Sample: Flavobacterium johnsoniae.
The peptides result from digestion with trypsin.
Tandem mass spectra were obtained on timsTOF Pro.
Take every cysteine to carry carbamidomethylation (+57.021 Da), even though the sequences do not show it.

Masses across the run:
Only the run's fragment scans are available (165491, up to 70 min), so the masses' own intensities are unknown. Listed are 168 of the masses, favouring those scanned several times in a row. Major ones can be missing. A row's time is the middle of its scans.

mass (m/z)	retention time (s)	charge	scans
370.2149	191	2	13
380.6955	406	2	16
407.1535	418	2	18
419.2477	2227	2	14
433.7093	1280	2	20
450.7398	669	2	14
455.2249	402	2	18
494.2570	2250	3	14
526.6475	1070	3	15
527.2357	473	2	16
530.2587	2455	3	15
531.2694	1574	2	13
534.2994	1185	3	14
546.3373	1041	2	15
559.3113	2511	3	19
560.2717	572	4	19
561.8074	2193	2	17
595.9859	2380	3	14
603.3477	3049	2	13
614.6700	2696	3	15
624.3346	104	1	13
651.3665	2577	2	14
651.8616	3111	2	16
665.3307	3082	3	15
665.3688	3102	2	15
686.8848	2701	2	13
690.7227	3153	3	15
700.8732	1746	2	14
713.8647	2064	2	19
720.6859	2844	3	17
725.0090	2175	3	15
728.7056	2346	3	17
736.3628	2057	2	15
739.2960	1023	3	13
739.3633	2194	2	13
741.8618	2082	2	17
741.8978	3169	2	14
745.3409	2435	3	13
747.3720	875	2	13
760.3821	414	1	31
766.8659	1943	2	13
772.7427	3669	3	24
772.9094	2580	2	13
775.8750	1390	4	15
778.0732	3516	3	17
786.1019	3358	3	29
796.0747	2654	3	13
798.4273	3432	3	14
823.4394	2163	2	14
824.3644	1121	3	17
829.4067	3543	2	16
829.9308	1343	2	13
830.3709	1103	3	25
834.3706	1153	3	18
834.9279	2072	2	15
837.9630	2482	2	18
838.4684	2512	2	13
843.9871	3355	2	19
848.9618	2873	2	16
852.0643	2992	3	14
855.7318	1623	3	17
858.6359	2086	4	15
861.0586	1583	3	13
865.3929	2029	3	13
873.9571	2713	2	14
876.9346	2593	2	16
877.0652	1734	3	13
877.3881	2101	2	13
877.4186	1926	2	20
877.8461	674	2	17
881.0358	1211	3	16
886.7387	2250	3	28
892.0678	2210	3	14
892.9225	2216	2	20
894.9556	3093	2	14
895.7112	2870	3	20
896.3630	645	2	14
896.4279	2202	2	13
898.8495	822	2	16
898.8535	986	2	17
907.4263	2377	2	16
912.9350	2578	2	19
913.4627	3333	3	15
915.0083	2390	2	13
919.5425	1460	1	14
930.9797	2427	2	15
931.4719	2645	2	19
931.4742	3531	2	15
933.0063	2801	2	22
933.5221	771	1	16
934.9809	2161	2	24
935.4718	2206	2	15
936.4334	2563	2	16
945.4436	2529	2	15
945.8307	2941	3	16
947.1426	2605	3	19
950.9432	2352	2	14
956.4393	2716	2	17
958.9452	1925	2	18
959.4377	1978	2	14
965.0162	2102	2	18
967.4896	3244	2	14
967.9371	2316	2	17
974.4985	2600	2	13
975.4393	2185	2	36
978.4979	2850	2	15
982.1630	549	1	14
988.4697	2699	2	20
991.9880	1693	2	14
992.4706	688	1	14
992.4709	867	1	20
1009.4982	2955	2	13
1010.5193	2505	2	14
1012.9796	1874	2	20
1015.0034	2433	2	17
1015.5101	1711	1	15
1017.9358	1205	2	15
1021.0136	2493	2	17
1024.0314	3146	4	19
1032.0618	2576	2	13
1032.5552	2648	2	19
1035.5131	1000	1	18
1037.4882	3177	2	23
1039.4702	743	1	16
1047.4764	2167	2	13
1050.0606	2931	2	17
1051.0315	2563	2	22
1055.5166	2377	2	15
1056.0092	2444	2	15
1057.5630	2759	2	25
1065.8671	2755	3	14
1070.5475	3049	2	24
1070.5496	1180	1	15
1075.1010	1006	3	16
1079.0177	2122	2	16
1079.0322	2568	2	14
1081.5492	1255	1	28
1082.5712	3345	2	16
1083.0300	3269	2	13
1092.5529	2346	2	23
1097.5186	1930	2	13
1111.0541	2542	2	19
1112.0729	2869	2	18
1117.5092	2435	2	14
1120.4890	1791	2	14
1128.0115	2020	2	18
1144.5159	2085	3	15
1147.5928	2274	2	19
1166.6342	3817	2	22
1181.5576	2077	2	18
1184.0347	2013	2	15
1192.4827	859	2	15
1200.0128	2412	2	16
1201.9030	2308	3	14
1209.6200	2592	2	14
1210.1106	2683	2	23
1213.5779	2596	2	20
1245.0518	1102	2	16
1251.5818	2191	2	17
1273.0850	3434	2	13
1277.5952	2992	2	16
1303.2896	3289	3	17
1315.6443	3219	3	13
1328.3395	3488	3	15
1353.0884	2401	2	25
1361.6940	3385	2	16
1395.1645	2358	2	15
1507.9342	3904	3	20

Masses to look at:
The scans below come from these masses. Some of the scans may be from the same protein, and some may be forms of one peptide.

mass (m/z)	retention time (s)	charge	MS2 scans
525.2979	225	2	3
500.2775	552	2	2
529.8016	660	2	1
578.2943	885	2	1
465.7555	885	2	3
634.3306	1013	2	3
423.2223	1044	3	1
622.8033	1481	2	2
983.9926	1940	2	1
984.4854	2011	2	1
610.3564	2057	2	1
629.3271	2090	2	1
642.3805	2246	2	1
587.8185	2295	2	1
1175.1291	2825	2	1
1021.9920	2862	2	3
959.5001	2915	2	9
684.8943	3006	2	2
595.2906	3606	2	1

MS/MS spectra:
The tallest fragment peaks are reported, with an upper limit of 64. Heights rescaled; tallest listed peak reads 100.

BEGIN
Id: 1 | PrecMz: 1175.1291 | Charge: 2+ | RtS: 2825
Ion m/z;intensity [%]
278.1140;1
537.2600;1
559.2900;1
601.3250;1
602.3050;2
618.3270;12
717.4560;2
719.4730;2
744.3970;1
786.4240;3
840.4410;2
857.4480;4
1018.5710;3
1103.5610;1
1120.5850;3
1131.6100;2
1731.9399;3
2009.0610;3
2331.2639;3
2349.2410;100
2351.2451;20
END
Candidate: LNINYPAAYVVNGQDGTISVIK
Conf.: 90%
Peak assignments:
618.3270 b5
857.4480 b8
2009.0610 y19
1731.9399 y17
786.4240 b7
717.4560 y7
1131.6100 y11
840.4410 b8-NH3

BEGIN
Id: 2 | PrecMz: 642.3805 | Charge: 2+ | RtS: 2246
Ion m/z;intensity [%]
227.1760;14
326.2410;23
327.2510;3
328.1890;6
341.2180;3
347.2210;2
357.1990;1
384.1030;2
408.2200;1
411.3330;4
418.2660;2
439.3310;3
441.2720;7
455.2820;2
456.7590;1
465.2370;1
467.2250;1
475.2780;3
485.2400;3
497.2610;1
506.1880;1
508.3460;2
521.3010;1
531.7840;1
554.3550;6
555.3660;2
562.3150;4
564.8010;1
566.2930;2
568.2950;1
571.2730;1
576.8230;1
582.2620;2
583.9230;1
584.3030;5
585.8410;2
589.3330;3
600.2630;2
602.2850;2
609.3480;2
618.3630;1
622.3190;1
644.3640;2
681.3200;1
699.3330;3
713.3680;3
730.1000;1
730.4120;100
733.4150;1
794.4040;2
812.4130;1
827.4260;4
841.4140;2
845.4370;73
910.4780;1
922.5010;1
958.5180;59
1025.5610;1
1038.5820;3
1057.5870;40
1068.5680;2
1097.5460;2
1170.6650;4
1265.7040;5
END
Candidate: LLVIDPASGATVK
Conf.: 99%
Peak assignments:
730.4120 y8
845.4370 y9
958.5180 y10
1057.5870 y11
326.2410 b3
227.1760 b2
441.2720 int. LVID
328.1890 int. VID
554.3550 b5
562.3150 y6
827.4260 y9-H2O
1170.6650 y12
411.3330 a4
1038.5820 b11
439.3310 b4
585.8410 y12 2+
418.2660 y4
357.1990 y8-NH3 2+

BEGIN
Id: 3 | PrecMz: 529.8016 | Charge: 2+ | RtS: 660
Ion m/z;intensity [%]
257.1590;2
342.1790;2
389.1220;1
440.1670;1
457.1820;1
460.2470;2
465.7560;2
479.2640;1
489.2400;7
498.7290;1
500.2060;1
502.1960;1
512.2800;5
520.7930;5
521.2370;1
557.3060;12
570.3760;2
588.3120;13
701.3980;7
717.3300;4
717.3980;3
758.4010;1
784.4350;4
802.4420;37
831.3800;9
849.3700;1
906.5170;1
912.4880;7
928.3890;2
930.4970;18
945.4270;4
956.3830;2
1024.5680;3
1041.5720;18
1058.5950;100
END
Candidate: KQTLVNAER
Conf.: 99%
Peak assignments:
1058.5950 parent
802.4420 y7
930.4970 y8
588.3120 y5
701.3980 y6
489.2400 y4
912.4880 y8-H2O
520.7930 parent-H2O 2+
784.4350 y7-H2O
465.7560 y8 2+
257.1590 b2
Probable co-eluting peptide: LNNCPTSPR, 2+, precursor 529.76. Ions: b3 342.1790, y5 557.3060, y6 717.3300, y7 831.3800, y8 945.4270

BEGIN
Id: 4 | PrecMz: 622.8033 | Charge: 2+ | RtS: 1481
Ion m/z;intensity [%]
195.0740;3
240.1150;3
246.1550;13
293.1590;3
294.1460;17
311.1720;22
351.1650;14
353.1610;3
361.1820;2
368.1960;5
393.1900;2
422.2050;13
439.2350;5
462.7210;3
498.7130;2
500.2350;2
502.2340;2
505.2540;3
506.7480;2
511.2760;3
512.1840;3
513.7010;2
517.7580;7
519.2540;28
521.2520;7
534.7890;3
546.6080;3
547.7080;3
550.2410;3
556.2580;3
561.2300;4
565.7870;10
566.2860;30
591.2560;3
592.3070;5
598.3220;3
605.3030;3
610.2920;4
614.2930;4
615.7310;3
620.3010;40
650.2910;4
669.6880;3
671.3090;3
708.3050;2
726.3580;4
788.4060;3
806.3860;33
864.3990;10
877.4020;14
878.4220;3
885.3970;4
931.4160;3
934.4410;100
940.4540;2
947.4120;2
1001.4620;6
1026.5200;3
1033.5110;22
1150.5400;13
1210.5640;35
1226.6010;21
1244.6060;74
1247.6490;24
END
Candidate: NPVGAWTGTDAR
Conf.: 99%
Peak assignments:
934.4410 y9
1244.6060 parent
620.3010 y6
806.3860 y7
519.2540 y5
1033.5110 y10
311.1720 b3
294.1460 b3-NH3
877.4020 y8
351.1650 b4-NH3
246.1550 y2
422.2050 b5-NH3
565.7870 y11 2+
439.2350 b5
368.1960 b4
614.2930 parent-NH3 2+
726.3580 b7
293.1590 b3-H2O
195.0740 b2-NH3
361.1820 y3
502.2340 y5-NH3

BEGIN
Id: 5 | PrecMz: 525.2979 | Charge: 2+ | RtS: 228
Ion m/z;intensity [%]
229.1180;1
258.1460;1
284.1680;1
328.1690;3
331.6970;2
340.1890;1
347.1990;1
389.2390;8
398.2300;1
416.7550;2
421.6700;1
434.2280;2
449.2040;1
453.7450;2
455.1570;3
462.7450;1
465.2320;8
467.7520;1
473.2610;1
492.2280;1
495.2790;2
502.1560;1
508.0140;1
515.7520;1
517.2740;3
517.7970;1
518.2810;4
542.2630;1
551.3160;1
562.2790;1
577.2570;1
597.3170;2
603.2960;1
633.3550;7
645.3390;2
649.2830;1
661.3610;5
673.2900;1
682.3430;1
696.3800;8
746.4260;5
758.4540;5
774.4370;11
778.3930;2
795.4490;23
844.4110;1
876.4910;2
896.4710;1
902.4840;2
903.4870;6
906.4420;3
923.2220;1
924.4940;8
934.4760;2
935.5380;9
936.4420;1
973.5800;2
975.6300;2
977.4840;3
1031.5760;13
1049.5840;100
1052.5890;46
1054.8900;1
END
Candidate: NGRHPVIEK
Conf.: 99%
Peak assignments:
1049.5840 parent
774.4370 b7
935.5380 y8
389.2390 y3
465.2320 b4
633.3550 a6
903.4870 b8
661.3610 b6
328.1690 b3
562.2790 b5
258.1460 y2-H2O

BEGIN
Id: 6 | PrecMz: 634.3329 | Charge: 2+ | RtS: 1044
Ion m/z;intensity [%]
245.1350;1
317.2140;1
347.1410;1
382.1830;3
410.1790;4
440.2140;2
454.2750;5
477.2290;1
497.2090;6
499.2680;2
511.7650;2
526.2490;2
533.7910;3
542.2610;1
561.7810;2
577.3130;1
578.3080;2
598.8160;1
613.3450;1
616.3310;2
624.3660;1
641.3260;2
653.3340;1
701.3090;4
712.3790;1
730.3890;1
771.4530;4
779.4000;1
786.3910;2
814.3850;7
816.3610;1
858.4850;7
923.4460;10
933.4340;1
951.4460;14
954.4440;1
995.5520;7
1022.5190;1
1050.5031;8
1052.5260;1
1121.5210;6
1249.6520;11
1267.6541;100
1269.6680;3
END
Candidate: GGSAHSFGIHVAK
Conf.: 99%
Peak assignments:
1267.6541 parent
951.4460 b10
923.4460 a10
1050.5031 b11
858.4850 y8
995.5520 y9
814.3850 b9
497.2090 b6
454.2750 y4
410.1790 b5
771.4530 y7
701.3090 b8
382.1830 a5
533.7910 y10 2+
786.3910 a9
933.4340 b10-H2O
317.2140 y3
577.3130 y11 2+
1022.5190 a11

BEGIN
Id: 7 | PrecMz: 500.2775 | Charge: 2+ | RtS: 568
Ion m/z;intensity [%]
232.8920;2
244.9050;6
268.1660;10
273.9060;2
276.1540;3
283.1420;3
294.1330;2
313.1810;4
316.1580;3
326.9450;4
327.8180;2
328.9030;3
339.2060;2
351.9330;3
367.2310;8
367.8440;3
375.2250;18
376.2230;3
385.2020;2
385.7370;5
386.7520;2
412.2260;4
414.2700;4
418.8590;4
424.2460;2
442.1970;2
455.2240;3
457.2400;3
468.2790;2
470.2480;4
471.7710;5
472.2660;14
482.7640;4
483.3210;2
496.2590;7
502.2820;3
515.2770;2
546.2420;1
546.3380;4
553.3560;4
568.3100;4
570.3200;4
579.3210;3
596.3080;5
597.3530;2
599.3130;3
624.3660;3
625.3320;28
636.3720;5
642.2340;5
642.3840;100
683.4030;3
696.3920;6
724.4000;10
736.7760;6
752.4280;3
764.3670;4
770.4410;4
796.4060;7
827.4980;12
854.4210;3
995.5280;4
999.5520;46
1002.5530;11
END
Candidate: not identified

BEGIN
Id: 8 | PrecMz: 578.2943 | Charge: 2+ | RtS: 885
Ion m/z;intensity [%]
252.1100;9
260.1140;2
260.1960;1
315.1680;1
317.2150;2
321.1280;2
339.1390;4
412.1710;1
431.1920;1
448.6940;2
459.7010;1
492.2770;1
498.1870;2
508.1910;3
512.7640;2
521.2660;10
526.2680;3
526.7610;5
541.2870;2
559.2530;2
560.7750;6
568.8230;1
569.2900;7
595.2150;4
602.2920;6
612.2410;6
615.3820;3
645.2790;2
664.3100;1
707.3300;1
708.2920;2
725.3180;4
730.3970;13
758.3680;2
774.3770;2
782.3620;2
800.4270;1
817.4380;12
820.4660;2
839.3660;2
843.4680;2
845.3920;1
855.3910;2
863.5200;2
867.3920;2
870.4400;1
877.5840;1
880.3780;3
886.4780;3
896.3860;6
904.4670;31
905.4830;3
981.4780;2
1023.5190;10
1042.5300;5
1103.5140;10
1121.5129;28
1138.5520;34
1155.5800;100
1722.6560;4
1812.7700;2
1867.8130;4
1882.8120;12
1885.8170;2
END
Candidate: NHSSDALNGIK
Conf.: 99%
Peak assignments:
904.4670 y9
730.3970 y7
817.4380 y8
521.2660 y10 2+
1023.5190 y10-H2O
252.1100 b2
569.2900 parent-H2O 2+
612.2410 b6
896.3860 b9
595.2150 b6-NH3
725.3180 b7
339.1390 b3
886.4780 y9-H2O
615.3820 y6
708.2920 b7-NH3
512.7640 y10-NH3 2+
448.6940 b9 2+
839.3660 b8
321.1280 b3-H2O
317.2150 y3
260.1960 y2
800.4270 y8-NH3

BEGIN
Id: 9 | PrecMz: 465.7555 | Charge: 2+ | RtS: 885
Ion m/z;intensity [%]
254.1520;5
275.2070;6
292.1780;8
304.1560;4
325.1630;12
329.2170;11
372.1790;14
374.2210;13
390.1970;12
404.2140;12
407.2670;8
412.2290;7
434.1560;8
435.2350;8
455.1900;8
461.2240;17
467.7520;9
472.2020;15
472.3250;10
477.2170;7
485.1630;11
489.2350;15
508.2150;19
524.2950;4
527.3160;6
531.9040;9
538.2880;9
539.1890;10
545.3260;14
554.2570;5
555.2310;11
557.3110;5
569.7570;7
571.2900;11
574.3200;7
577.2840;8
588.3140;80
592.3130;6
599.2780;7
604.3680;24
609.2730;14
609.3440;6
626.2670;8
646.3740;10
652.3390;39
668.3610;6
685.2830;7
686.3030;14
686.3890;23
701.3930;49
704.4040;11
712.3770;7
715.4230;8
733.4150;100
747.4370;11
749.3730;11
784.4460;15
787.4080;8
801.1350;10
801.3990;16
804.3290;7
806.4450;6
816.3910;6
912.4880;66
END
Against scan 3, the neutral mass is about 128.09 Da lighter. The peaks in common include that scan's y4, y5 and y6.
Candidate: QTLVNAER
Conf.: 99%
Peak assignments:
588.3140 y5
701.3930 y6
784.4460 y7-H2O
489.2350 y4
571.2900 y5-NH3
538.2880 b5-H2O
609.3440 b6-H2O
304.1560 y2

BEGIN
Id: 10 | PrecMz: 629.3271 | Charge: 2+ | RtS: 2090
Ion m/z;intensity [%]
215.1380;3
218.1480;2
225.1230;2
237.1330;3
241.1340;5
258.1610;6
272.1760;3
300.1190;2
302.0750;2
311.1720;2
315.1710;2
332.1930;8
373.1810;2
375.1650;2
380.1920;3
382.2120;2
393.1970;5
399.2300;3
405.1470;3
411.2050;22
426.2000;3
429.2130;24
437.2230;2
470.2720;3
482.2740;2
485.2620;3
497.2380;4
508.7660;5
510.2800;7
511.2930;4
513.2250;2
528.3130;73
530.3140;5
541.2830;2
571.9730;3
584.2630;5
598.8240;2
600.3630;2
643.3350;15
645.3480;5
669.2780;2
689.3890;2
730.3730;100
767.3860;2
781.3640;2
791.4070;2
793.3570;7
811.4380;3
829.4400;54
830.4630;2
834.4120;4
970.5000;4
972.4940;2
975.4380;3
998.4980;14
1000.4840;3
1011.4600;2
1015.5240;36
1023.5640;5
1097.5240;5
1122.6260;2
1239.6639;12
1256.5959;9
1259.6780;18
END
Candidate: ELWVSDPVNAK
Conf.: 99%
Peak assignments:
730.3730 y7
528.3130 y5
829.4400 y8
1015.5240 y9
429.2130 b3
411.2050 b3-H2O
643.3350 y6
998.4980 y9-NH3
332.1930 y3
215.1380 a2
426.2000 int. DPVN
300.1190 int. SDP
218.1480 y2
225.1230 b2-H2O
311.1720 int. PVN

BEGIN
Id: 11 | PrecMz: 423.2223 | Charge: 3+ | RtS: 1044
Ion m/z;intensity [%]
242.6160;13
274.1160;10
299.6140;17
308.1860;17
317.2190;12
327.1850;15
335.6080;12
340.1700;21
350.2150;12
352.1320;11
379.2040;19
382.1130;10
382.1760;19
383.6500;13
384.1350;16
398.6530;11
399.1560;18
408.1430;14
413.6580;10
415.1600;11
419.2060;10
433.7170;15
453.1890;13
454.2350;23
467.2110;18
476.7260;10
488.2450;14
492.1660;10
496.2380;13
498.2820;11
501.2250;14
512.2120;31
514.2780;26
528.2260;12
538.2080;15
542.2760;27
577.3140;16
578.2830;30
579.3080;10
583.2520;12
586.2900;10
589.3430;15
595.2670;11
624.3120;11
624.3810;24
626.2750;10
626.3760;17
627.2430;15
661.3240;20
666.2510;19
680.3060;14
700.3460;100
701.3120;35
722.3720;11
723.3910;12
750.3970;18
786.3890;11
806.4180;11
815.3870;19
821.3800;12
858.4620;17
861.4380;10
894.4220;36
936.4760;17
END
The same neutral mass as scan 6, at another charge and at about the same time. Recurring here: that scan's b8, y3 and y11 2+.
Candidate: GGSAHSFGIHVAK
Conf.: 90%
Peak assignments:
701.3120 b8
624.3810 y6
467.2110 b10-H2O 2+
577.3140 y11 2+
317.2190 y3
498.2820 y9 2+
626.2750 b7-H2O

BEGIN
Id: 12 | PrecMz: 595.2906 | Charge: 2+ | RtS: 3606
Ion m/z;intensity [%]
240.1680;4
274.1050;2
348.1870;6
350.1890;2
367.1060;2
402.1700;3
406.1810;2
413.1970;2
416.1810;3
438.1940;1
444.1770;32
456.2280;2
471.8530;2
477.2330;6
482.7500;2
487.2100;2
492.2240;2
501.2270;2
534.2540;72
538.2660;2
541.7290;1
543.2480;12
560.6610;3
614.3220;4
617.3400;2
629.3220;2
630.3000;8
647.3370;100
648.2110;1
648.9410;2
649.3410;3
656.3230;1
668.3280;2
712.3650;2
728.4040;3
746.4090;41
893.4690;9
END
Candidate: SPNFPDLANSK
Conf.: 25%
Peak assignments:
647.3370 y6
543.2480 b5
630.3000 y6-NH3
348.1870 y3
629.3220 y6-H2O

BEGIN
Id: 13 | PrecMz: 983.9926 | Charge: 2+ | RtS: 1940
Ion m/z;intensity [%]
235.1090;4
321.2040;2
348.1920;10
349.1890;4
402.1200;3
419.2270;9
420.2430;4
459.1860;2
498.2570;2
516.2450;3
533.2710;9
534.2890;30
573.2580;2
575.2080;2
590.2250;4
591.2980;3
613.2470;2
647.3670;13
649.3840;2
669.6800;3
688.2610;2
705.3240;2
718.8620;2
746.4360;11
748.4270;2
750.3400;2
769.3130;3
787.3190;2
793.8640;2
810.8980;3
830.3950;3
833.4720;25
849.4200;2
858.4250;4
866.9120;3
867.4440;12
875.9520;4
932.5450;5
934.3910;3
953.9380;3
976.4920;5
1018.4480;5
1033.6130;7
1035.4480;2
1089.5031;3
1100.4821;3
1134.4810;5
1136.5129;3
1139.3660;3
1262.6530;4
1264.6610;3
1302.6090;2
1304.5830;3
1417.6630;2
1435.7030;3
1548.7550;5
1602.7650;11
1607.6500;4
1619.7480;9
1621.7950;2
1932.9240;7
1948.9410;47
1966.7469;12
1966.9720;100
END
Candidate: AYIANGDDNTVSVINTATK
Conf.: 99%
Peak assignments:
1966.9720 parent
534.2890 y5
833.4720 y8
647.3670 y6
1602.7650 y16-NH3
746.4360 y7
348.1920 b3
533.2710 b5
419.2270 b4
1548.7550 y15
932.5450 y9
1262.6530 y12
858.4250 y17-NH3 2+
235.1090 b2
420.2430 y4
934.3910 b9
516.2450 b5-NH3
573.2580 b6-NH3
1302.6090 b13-H2O
1417.6630 y14-NH3
705.3240 b7
1035.4480 b10

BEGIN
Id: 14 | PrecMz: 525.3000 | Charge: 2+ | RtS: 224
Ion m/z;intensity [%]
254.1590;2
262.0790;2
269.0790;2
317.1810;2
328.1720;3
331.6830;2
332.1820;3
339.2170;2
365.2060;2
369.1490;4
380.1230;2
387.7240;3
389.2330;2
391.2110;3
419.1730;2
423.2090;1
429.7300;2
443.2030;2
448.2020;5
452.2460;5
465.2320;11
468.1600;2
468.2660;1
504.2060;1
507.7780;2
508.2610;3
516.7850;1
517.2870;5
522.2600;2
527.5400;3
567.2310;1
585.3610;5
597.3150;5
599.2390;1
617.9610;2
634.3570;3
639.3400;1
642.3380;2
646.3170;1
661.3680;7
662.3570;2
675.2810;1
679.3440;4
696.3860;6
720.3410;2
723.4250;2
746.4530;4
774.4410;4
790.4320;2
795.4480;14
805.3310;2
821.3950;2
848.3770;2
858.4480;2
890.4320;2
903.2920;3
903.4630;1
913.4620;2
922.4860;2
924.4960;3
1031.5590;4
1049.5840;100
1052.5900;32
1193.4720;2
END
Same precursor as scan 5 and at about the same time. The peaks in common include scan 5's b3, b4, b7 and y3.
Candidate: NGRHPVIEK
Conf.: 90%
Peak assignments:
1049.5840 parent
465.2320 b4
452.2460 b8 2+
585.3610 y5
448.2020 b4-NH3
774.4410 b7
387.7240 b7 2+
328.1720 b3
389.2330 y3
468.2660 y8 2+
903.4630 b8
516.7850 parent-NH3 2+

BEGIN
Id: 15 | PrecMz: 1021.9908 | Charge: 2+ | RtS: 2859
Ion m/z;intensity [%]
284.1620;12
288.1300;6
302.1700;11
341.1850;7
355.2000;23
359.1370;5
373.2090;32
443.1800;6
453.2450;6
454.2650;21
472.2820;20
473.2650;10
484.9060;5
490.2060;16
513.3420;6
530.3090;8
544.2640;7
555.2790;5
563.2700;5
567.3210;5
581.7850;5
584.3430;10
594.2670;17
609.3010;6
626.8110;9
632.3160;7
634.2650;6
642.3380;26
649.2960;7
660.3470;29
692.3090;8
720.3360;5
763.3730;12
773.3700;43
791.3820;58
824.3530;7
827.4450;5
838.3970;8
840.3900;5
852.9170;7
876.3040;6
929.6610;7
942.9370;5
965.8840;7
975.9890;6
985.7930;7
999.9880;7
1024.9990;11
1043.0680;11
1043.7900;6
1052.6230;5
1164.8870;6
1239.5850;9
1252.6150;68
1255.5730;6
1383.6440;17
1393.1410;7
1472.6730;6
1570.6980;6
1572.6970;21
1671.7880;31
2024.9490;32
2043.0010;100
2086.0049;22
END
Candidate: STIAVGMMPAELTFSSDGTK
Conf.: 90%
Peak assignments:
1252.6150 y12
791.3820 b8
773.3700 b8-H2O
373.2090 b4
660.3470 b7
642.3380 b7-H2O
355.2000 b4-H2O
454.2650 b5-H2O
472.2820 b5
1383.6440 y13
594.2670 y6
490.2060 y5-NH3
284.1620 b3-H2O
302.1700 b3
626.8110 y12 2+

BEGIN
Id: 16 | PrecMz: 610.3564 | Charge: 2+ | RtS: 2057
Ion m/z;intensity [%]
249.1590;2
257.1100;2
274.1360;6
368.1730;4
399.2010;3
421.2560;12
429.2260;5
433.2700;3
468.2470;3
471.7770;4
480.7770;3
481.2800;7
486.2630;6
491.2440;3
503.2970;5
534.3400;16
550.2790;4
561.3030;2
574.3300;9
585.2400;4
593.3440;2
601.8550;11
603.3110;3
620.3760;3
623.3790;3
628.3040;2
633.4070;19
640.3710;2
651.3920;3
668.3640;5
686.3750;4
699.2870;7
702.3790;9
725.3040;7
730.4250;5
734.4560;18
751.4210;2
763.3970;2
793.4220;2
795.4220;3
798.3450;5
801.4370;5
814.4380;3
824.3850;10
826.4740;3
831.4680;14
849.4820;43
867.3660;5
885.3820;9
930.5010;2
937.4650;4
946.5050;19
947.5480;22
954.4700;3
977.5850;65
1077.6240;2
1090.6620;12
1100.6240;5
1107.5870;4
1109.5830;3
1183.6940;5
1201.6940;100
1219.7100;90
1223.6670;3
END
Candidate: ELKDTVLFVR
Conf.: 99%
Peak assignments:
1219.7100 parent
977.5850 y8
849.4820 y7
633.4070 y5
734.4560 y6
534.3400 y4
831.4680 y7-H2O
421.2560 y3
1090.6620 y9
668.3640 b6-H2O
686.3750 b6
480.7770 y8-NH3 2+
468.2470 b4-H2O
Probable co-eluting peptide: HNFGENVSLTGVAGGTIR, 3+, precursor 610.31. Ions: y5 503.2970, y6 574.3300, b5 585.2400, b6 699.2870, y8 730.4250, b8 885.3820

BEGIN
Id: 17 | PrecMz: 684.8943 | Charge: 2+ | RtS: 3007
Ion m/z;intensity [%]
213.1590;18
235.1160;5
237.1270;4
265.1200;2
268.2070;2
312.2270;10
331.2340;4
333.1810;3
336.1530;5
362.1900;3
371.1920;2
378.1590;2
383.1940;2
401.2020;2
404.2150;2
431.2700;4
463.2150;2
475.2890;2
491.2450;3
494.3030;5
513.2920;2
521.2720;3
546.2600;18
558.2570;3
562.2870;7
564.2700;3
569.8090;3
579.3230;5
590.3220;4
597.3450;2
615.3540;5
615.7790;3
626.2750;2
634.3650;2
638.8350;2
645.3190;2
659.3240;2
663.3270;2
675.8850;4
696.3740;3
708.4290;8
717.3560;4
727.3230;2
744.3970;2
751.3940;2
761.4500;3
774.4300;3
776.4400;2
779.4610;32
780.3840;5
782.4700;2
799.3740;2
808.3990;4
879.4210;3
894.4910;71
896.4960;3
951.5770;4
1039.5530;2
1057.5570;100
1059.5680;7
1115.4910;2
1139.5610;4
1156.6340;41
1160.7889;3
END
Candidate: VLVYDALTYALK
Conf.: 99%
Peak assignments:
1057.5570 y9
894.4910 y8
1156.6340 y10
779.4610 y7
213.1590 b2
312.2270 b3
708.4290 y6
494.3030 y4
336.1530 int. TYA
590.3220 b5
675.8850 parent-H2O 2+
331.2340 y3
569.8090 y10-H2O 2+
774.4300 b7
761.4500 y7-H2O
1039.5530 y9-H2O
463.2150 int. YDAL
475.2890 b4
265.1200 int. TY
401.2020 int. DALT

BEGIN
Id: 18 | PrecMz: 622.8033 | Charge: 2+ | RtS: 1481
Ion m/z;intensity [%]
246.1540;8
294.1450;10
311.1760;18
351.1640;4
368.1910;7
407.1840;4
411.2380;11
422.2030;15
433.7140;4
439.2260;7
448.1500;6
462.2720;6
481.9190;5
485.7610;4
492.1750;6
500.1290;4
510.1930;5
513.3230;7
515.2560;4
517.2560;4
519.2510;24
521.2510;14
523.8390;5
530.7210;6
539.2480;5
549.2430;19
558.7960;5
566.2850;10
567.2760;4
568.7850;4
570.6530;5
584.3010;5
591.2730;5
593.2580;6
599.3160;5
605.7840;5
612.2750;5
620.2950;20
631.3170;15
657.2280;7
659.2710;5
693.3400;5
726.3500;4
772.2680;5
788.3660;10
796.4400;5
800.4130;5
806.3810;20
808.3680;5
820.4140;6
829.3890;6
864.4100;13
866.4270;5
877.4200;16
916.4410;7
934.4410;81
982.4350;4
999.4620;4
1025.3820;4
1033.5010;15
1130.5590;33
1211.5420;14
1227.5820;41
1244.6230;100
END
Same precursor as scan 4 and at about the same time. Recurring here: that scan's b7, y2, y5, y6, y7, y8, y9 and y10.
Candidate: NPVGAWTGTDAR
Conf.: 99%
Peak assignments:
934.4410 y9
1130.5590 y11
519.2510 y5
806.3810 y7
620.2950 y6
311.1760 b3
877.4200 y8
422.2030 b5-NH3
1033.5010 y10
294.1450 b3-NH3
788.3660 y7-H2O
246.1540 y2
439.2260 b5
368.1910 b4
916.4410 y9-H2O
866.4270 b9-H2O
999.4620 b10
351.1640 b4-NH3
982.4350 b10-NH3
726.3500 b7
517.2560 y10 2+

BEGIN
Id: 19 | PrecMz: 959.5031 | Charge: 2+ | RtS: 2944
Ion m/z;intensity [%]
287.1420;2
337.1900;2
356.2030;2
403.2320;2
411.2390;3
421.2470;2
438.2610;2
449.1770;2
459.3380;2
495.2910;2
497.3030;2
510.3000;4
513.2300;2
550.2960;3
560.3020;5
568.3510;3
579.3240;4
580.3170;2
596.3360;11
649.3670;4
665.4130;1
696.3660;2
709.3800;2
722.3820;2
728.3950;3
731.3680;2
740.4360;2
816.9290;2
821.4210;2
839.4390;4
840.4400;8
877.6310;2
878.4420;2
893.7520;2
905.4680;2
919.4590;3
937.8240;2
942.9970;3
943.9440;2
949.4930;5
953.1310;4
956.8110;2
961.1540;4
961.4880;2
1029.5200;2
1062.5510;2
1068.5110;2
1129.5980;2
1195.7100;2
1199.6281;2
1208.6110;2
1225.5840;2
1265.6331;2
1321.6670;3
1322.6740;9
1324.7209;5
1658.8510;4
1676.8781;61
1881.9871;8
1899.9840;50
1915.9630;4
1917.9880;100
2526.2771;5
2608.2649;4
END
Candidate: QLPVGTPYIANDVFLDR
Conf.: 99%
Peak assignments:
1676.8781 y15
596.3360 b6
1322.6740 y11
579.3240 b6-NH3
649.3670 y5
839.4390 b8-NH3
1658.8510 y15-H2O
550.2960 y4
421.2470 b4-NH3
878.4420 y7
403.2320 y3
1062.5510 y9
495.2910 b5
1208.6110 y10-NH3

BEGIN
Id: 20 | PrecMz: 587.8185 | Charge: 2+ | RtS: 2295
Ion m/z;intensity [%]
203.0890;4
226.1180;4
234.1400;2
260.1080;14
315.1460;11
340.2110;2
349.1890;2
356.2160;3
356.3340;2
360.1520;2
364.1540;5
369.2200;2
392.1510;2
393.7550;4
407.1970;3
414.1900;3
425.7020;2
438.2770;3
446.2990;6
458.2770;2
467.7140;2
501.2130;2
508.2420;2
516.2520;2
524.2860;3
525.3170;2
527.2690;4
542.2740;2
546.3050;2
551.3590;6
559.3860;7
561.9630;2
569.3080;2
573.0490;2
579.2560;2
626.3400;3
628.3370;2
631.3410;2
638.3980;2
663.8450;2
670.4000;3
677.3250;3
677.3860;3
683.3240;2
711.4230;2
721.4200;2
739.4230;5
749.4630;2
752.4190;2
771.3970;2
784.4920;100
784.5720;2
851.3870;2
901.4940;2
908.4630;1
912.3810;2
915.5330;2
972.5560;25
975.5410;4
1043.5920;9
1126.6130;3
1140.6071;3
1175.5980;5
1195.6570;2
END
Candidate: MAGMPQLVISK
Conf.: 99%
Peak assignments:
784.4920 y7
972.5560 y9
260.1080 b3
1043.5920 y10
559.3860 y5
551.3590 int. PQLVI
446.2990 y4
226.1180 int. PQ
915.5330 y8
458.2770 y8 2+

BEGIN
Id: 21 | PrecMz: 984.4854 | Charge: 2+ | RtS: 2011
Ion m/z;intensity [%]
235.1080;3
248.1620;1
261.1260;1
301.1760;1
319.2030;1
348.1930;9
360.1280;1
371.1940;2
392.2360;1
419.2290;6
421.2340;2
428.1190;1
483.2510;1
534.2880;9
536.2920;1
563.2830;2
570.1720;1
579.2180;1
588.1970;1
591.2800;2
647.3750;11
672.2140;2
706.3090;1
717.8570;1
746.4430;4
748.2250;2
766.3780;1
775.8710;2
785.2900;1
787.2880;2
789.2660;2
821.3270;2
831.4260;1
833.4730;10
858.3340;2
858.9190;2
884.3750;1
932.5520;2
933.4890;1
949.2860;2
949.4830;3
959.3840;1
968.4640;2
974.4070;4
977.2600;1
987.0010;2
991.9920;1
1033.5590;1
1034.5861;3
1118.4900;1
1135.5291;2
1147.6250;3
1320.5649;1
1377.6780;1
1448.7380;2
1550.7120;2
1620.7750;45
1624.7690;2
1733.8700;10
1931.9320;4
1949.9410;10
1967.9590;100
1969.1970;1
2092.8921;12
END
Against scan 13, this peptide measures about 0.99 Da heavier. Recurring here: that scan's b2, b3, b4, y5, y6, y7, y8 and y9. Shifted by that mass: that scan's b7 to 706.3090.
Candidate: AYIAN[Deamidated]GDDNTVSVINTATK
Conf.: 98%
Peak assignments:
1967.9590 parent
1620.7750 y16
647.3750 y6
833.4730 y8
1733.8700 y17
348.1930 b3
534.2880 y5
419.2290 b4
746.4430 y7
1147.6250 y11
235.1080 b2
858.9190 y17-NH3 2+
932.5520 y9
591.2800 b6
563.2830 a6
821.3270 b8
319.2030 y3
766.3780 y15-H2O 2+
706.3090 b7
248.1620 y2
1377.6780 y13
717.8570 y14 2+

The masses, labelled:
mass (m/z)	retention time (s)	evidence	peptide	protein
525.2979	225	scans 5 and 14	NGRHPVIEK	mutS
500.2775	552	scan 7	no label	-
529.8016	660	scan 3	KQTLVNAER	mutS
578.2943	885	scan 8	NHSSDALNGIK	mutS
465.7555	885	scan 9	QTLVNAER	mutS
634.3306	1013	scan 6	GGSAHSFGIHVAK	mutS
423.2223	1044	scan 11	GGSAHSFGIHVAK	mutS
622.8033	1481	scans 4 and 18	NPVGAWTGTDAR	40-residue YVTN family beta-propeller repeat protein (A5FFE0)
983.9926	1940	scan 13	AYIANGDDNTVSVINTATK	40-residue YVTN family beta-propeller repeat protein (A5FFE0)
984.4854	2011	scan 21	AYIAN[Deamidated]GDDNTVSVINTATK	40-residue YVTN family beta-propeller repeat protein (A5FFE0)
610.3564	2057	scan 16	ELKDTVLFVR	mutS
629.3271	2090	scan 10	ELWVSDPVNAK	40-residue YVTN family beta-propeller repeat protein (A5FFE0)
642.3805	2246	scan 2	LLVIDPASGATVK	40-residue YVTN family beta-propeller repeat protein (A5FFE0)
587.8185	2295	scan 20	MAGMPQLVISK	mutS
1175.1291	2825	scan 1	LNINYPAAYVVNGQDGTISVIK	40-residue YVTN family beta-propeller repeat protein (A5FFE0)
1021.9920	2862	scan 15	STIAVGMMPAELTFSSDGTK	40-residue YVTN family beta-propeller repeat protein (A5FFE0)
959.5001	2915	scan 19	QLPVGTPYIANDVFLDR	mutS
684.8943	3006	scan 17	VLVYDALTYALK	40-residue YVTN family beta-propeller repeat protein (A5FFE0)
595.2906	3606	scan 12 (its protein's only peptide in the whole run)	SPNFPDLANSK (only a guess)	TPR repeat-containing protein (A5FDL8), if the peptide is right (rests on one peptide)

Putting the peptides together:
- Scans 1, 2, 4, 10, 13, 15, 17, 18 and 21: 7 peptides of 40-residue YVTN family beta-propeller repeat protein (Fjoh_3065, A5FFE0). These scans cover residues 37-58, 115-127, 158-208, 219-230 and 272-282 of its 356 residues.
- Scans 3, 5, 6, 8, 9, 11, 14, 16, 19 and 20: 8 peptides of DNA mismatch repair protein MutS (mutS, A5FJ63). These scans cover residues 495-503, 585-610, 758-767, 772-795 and 806-816 of its 868 residues.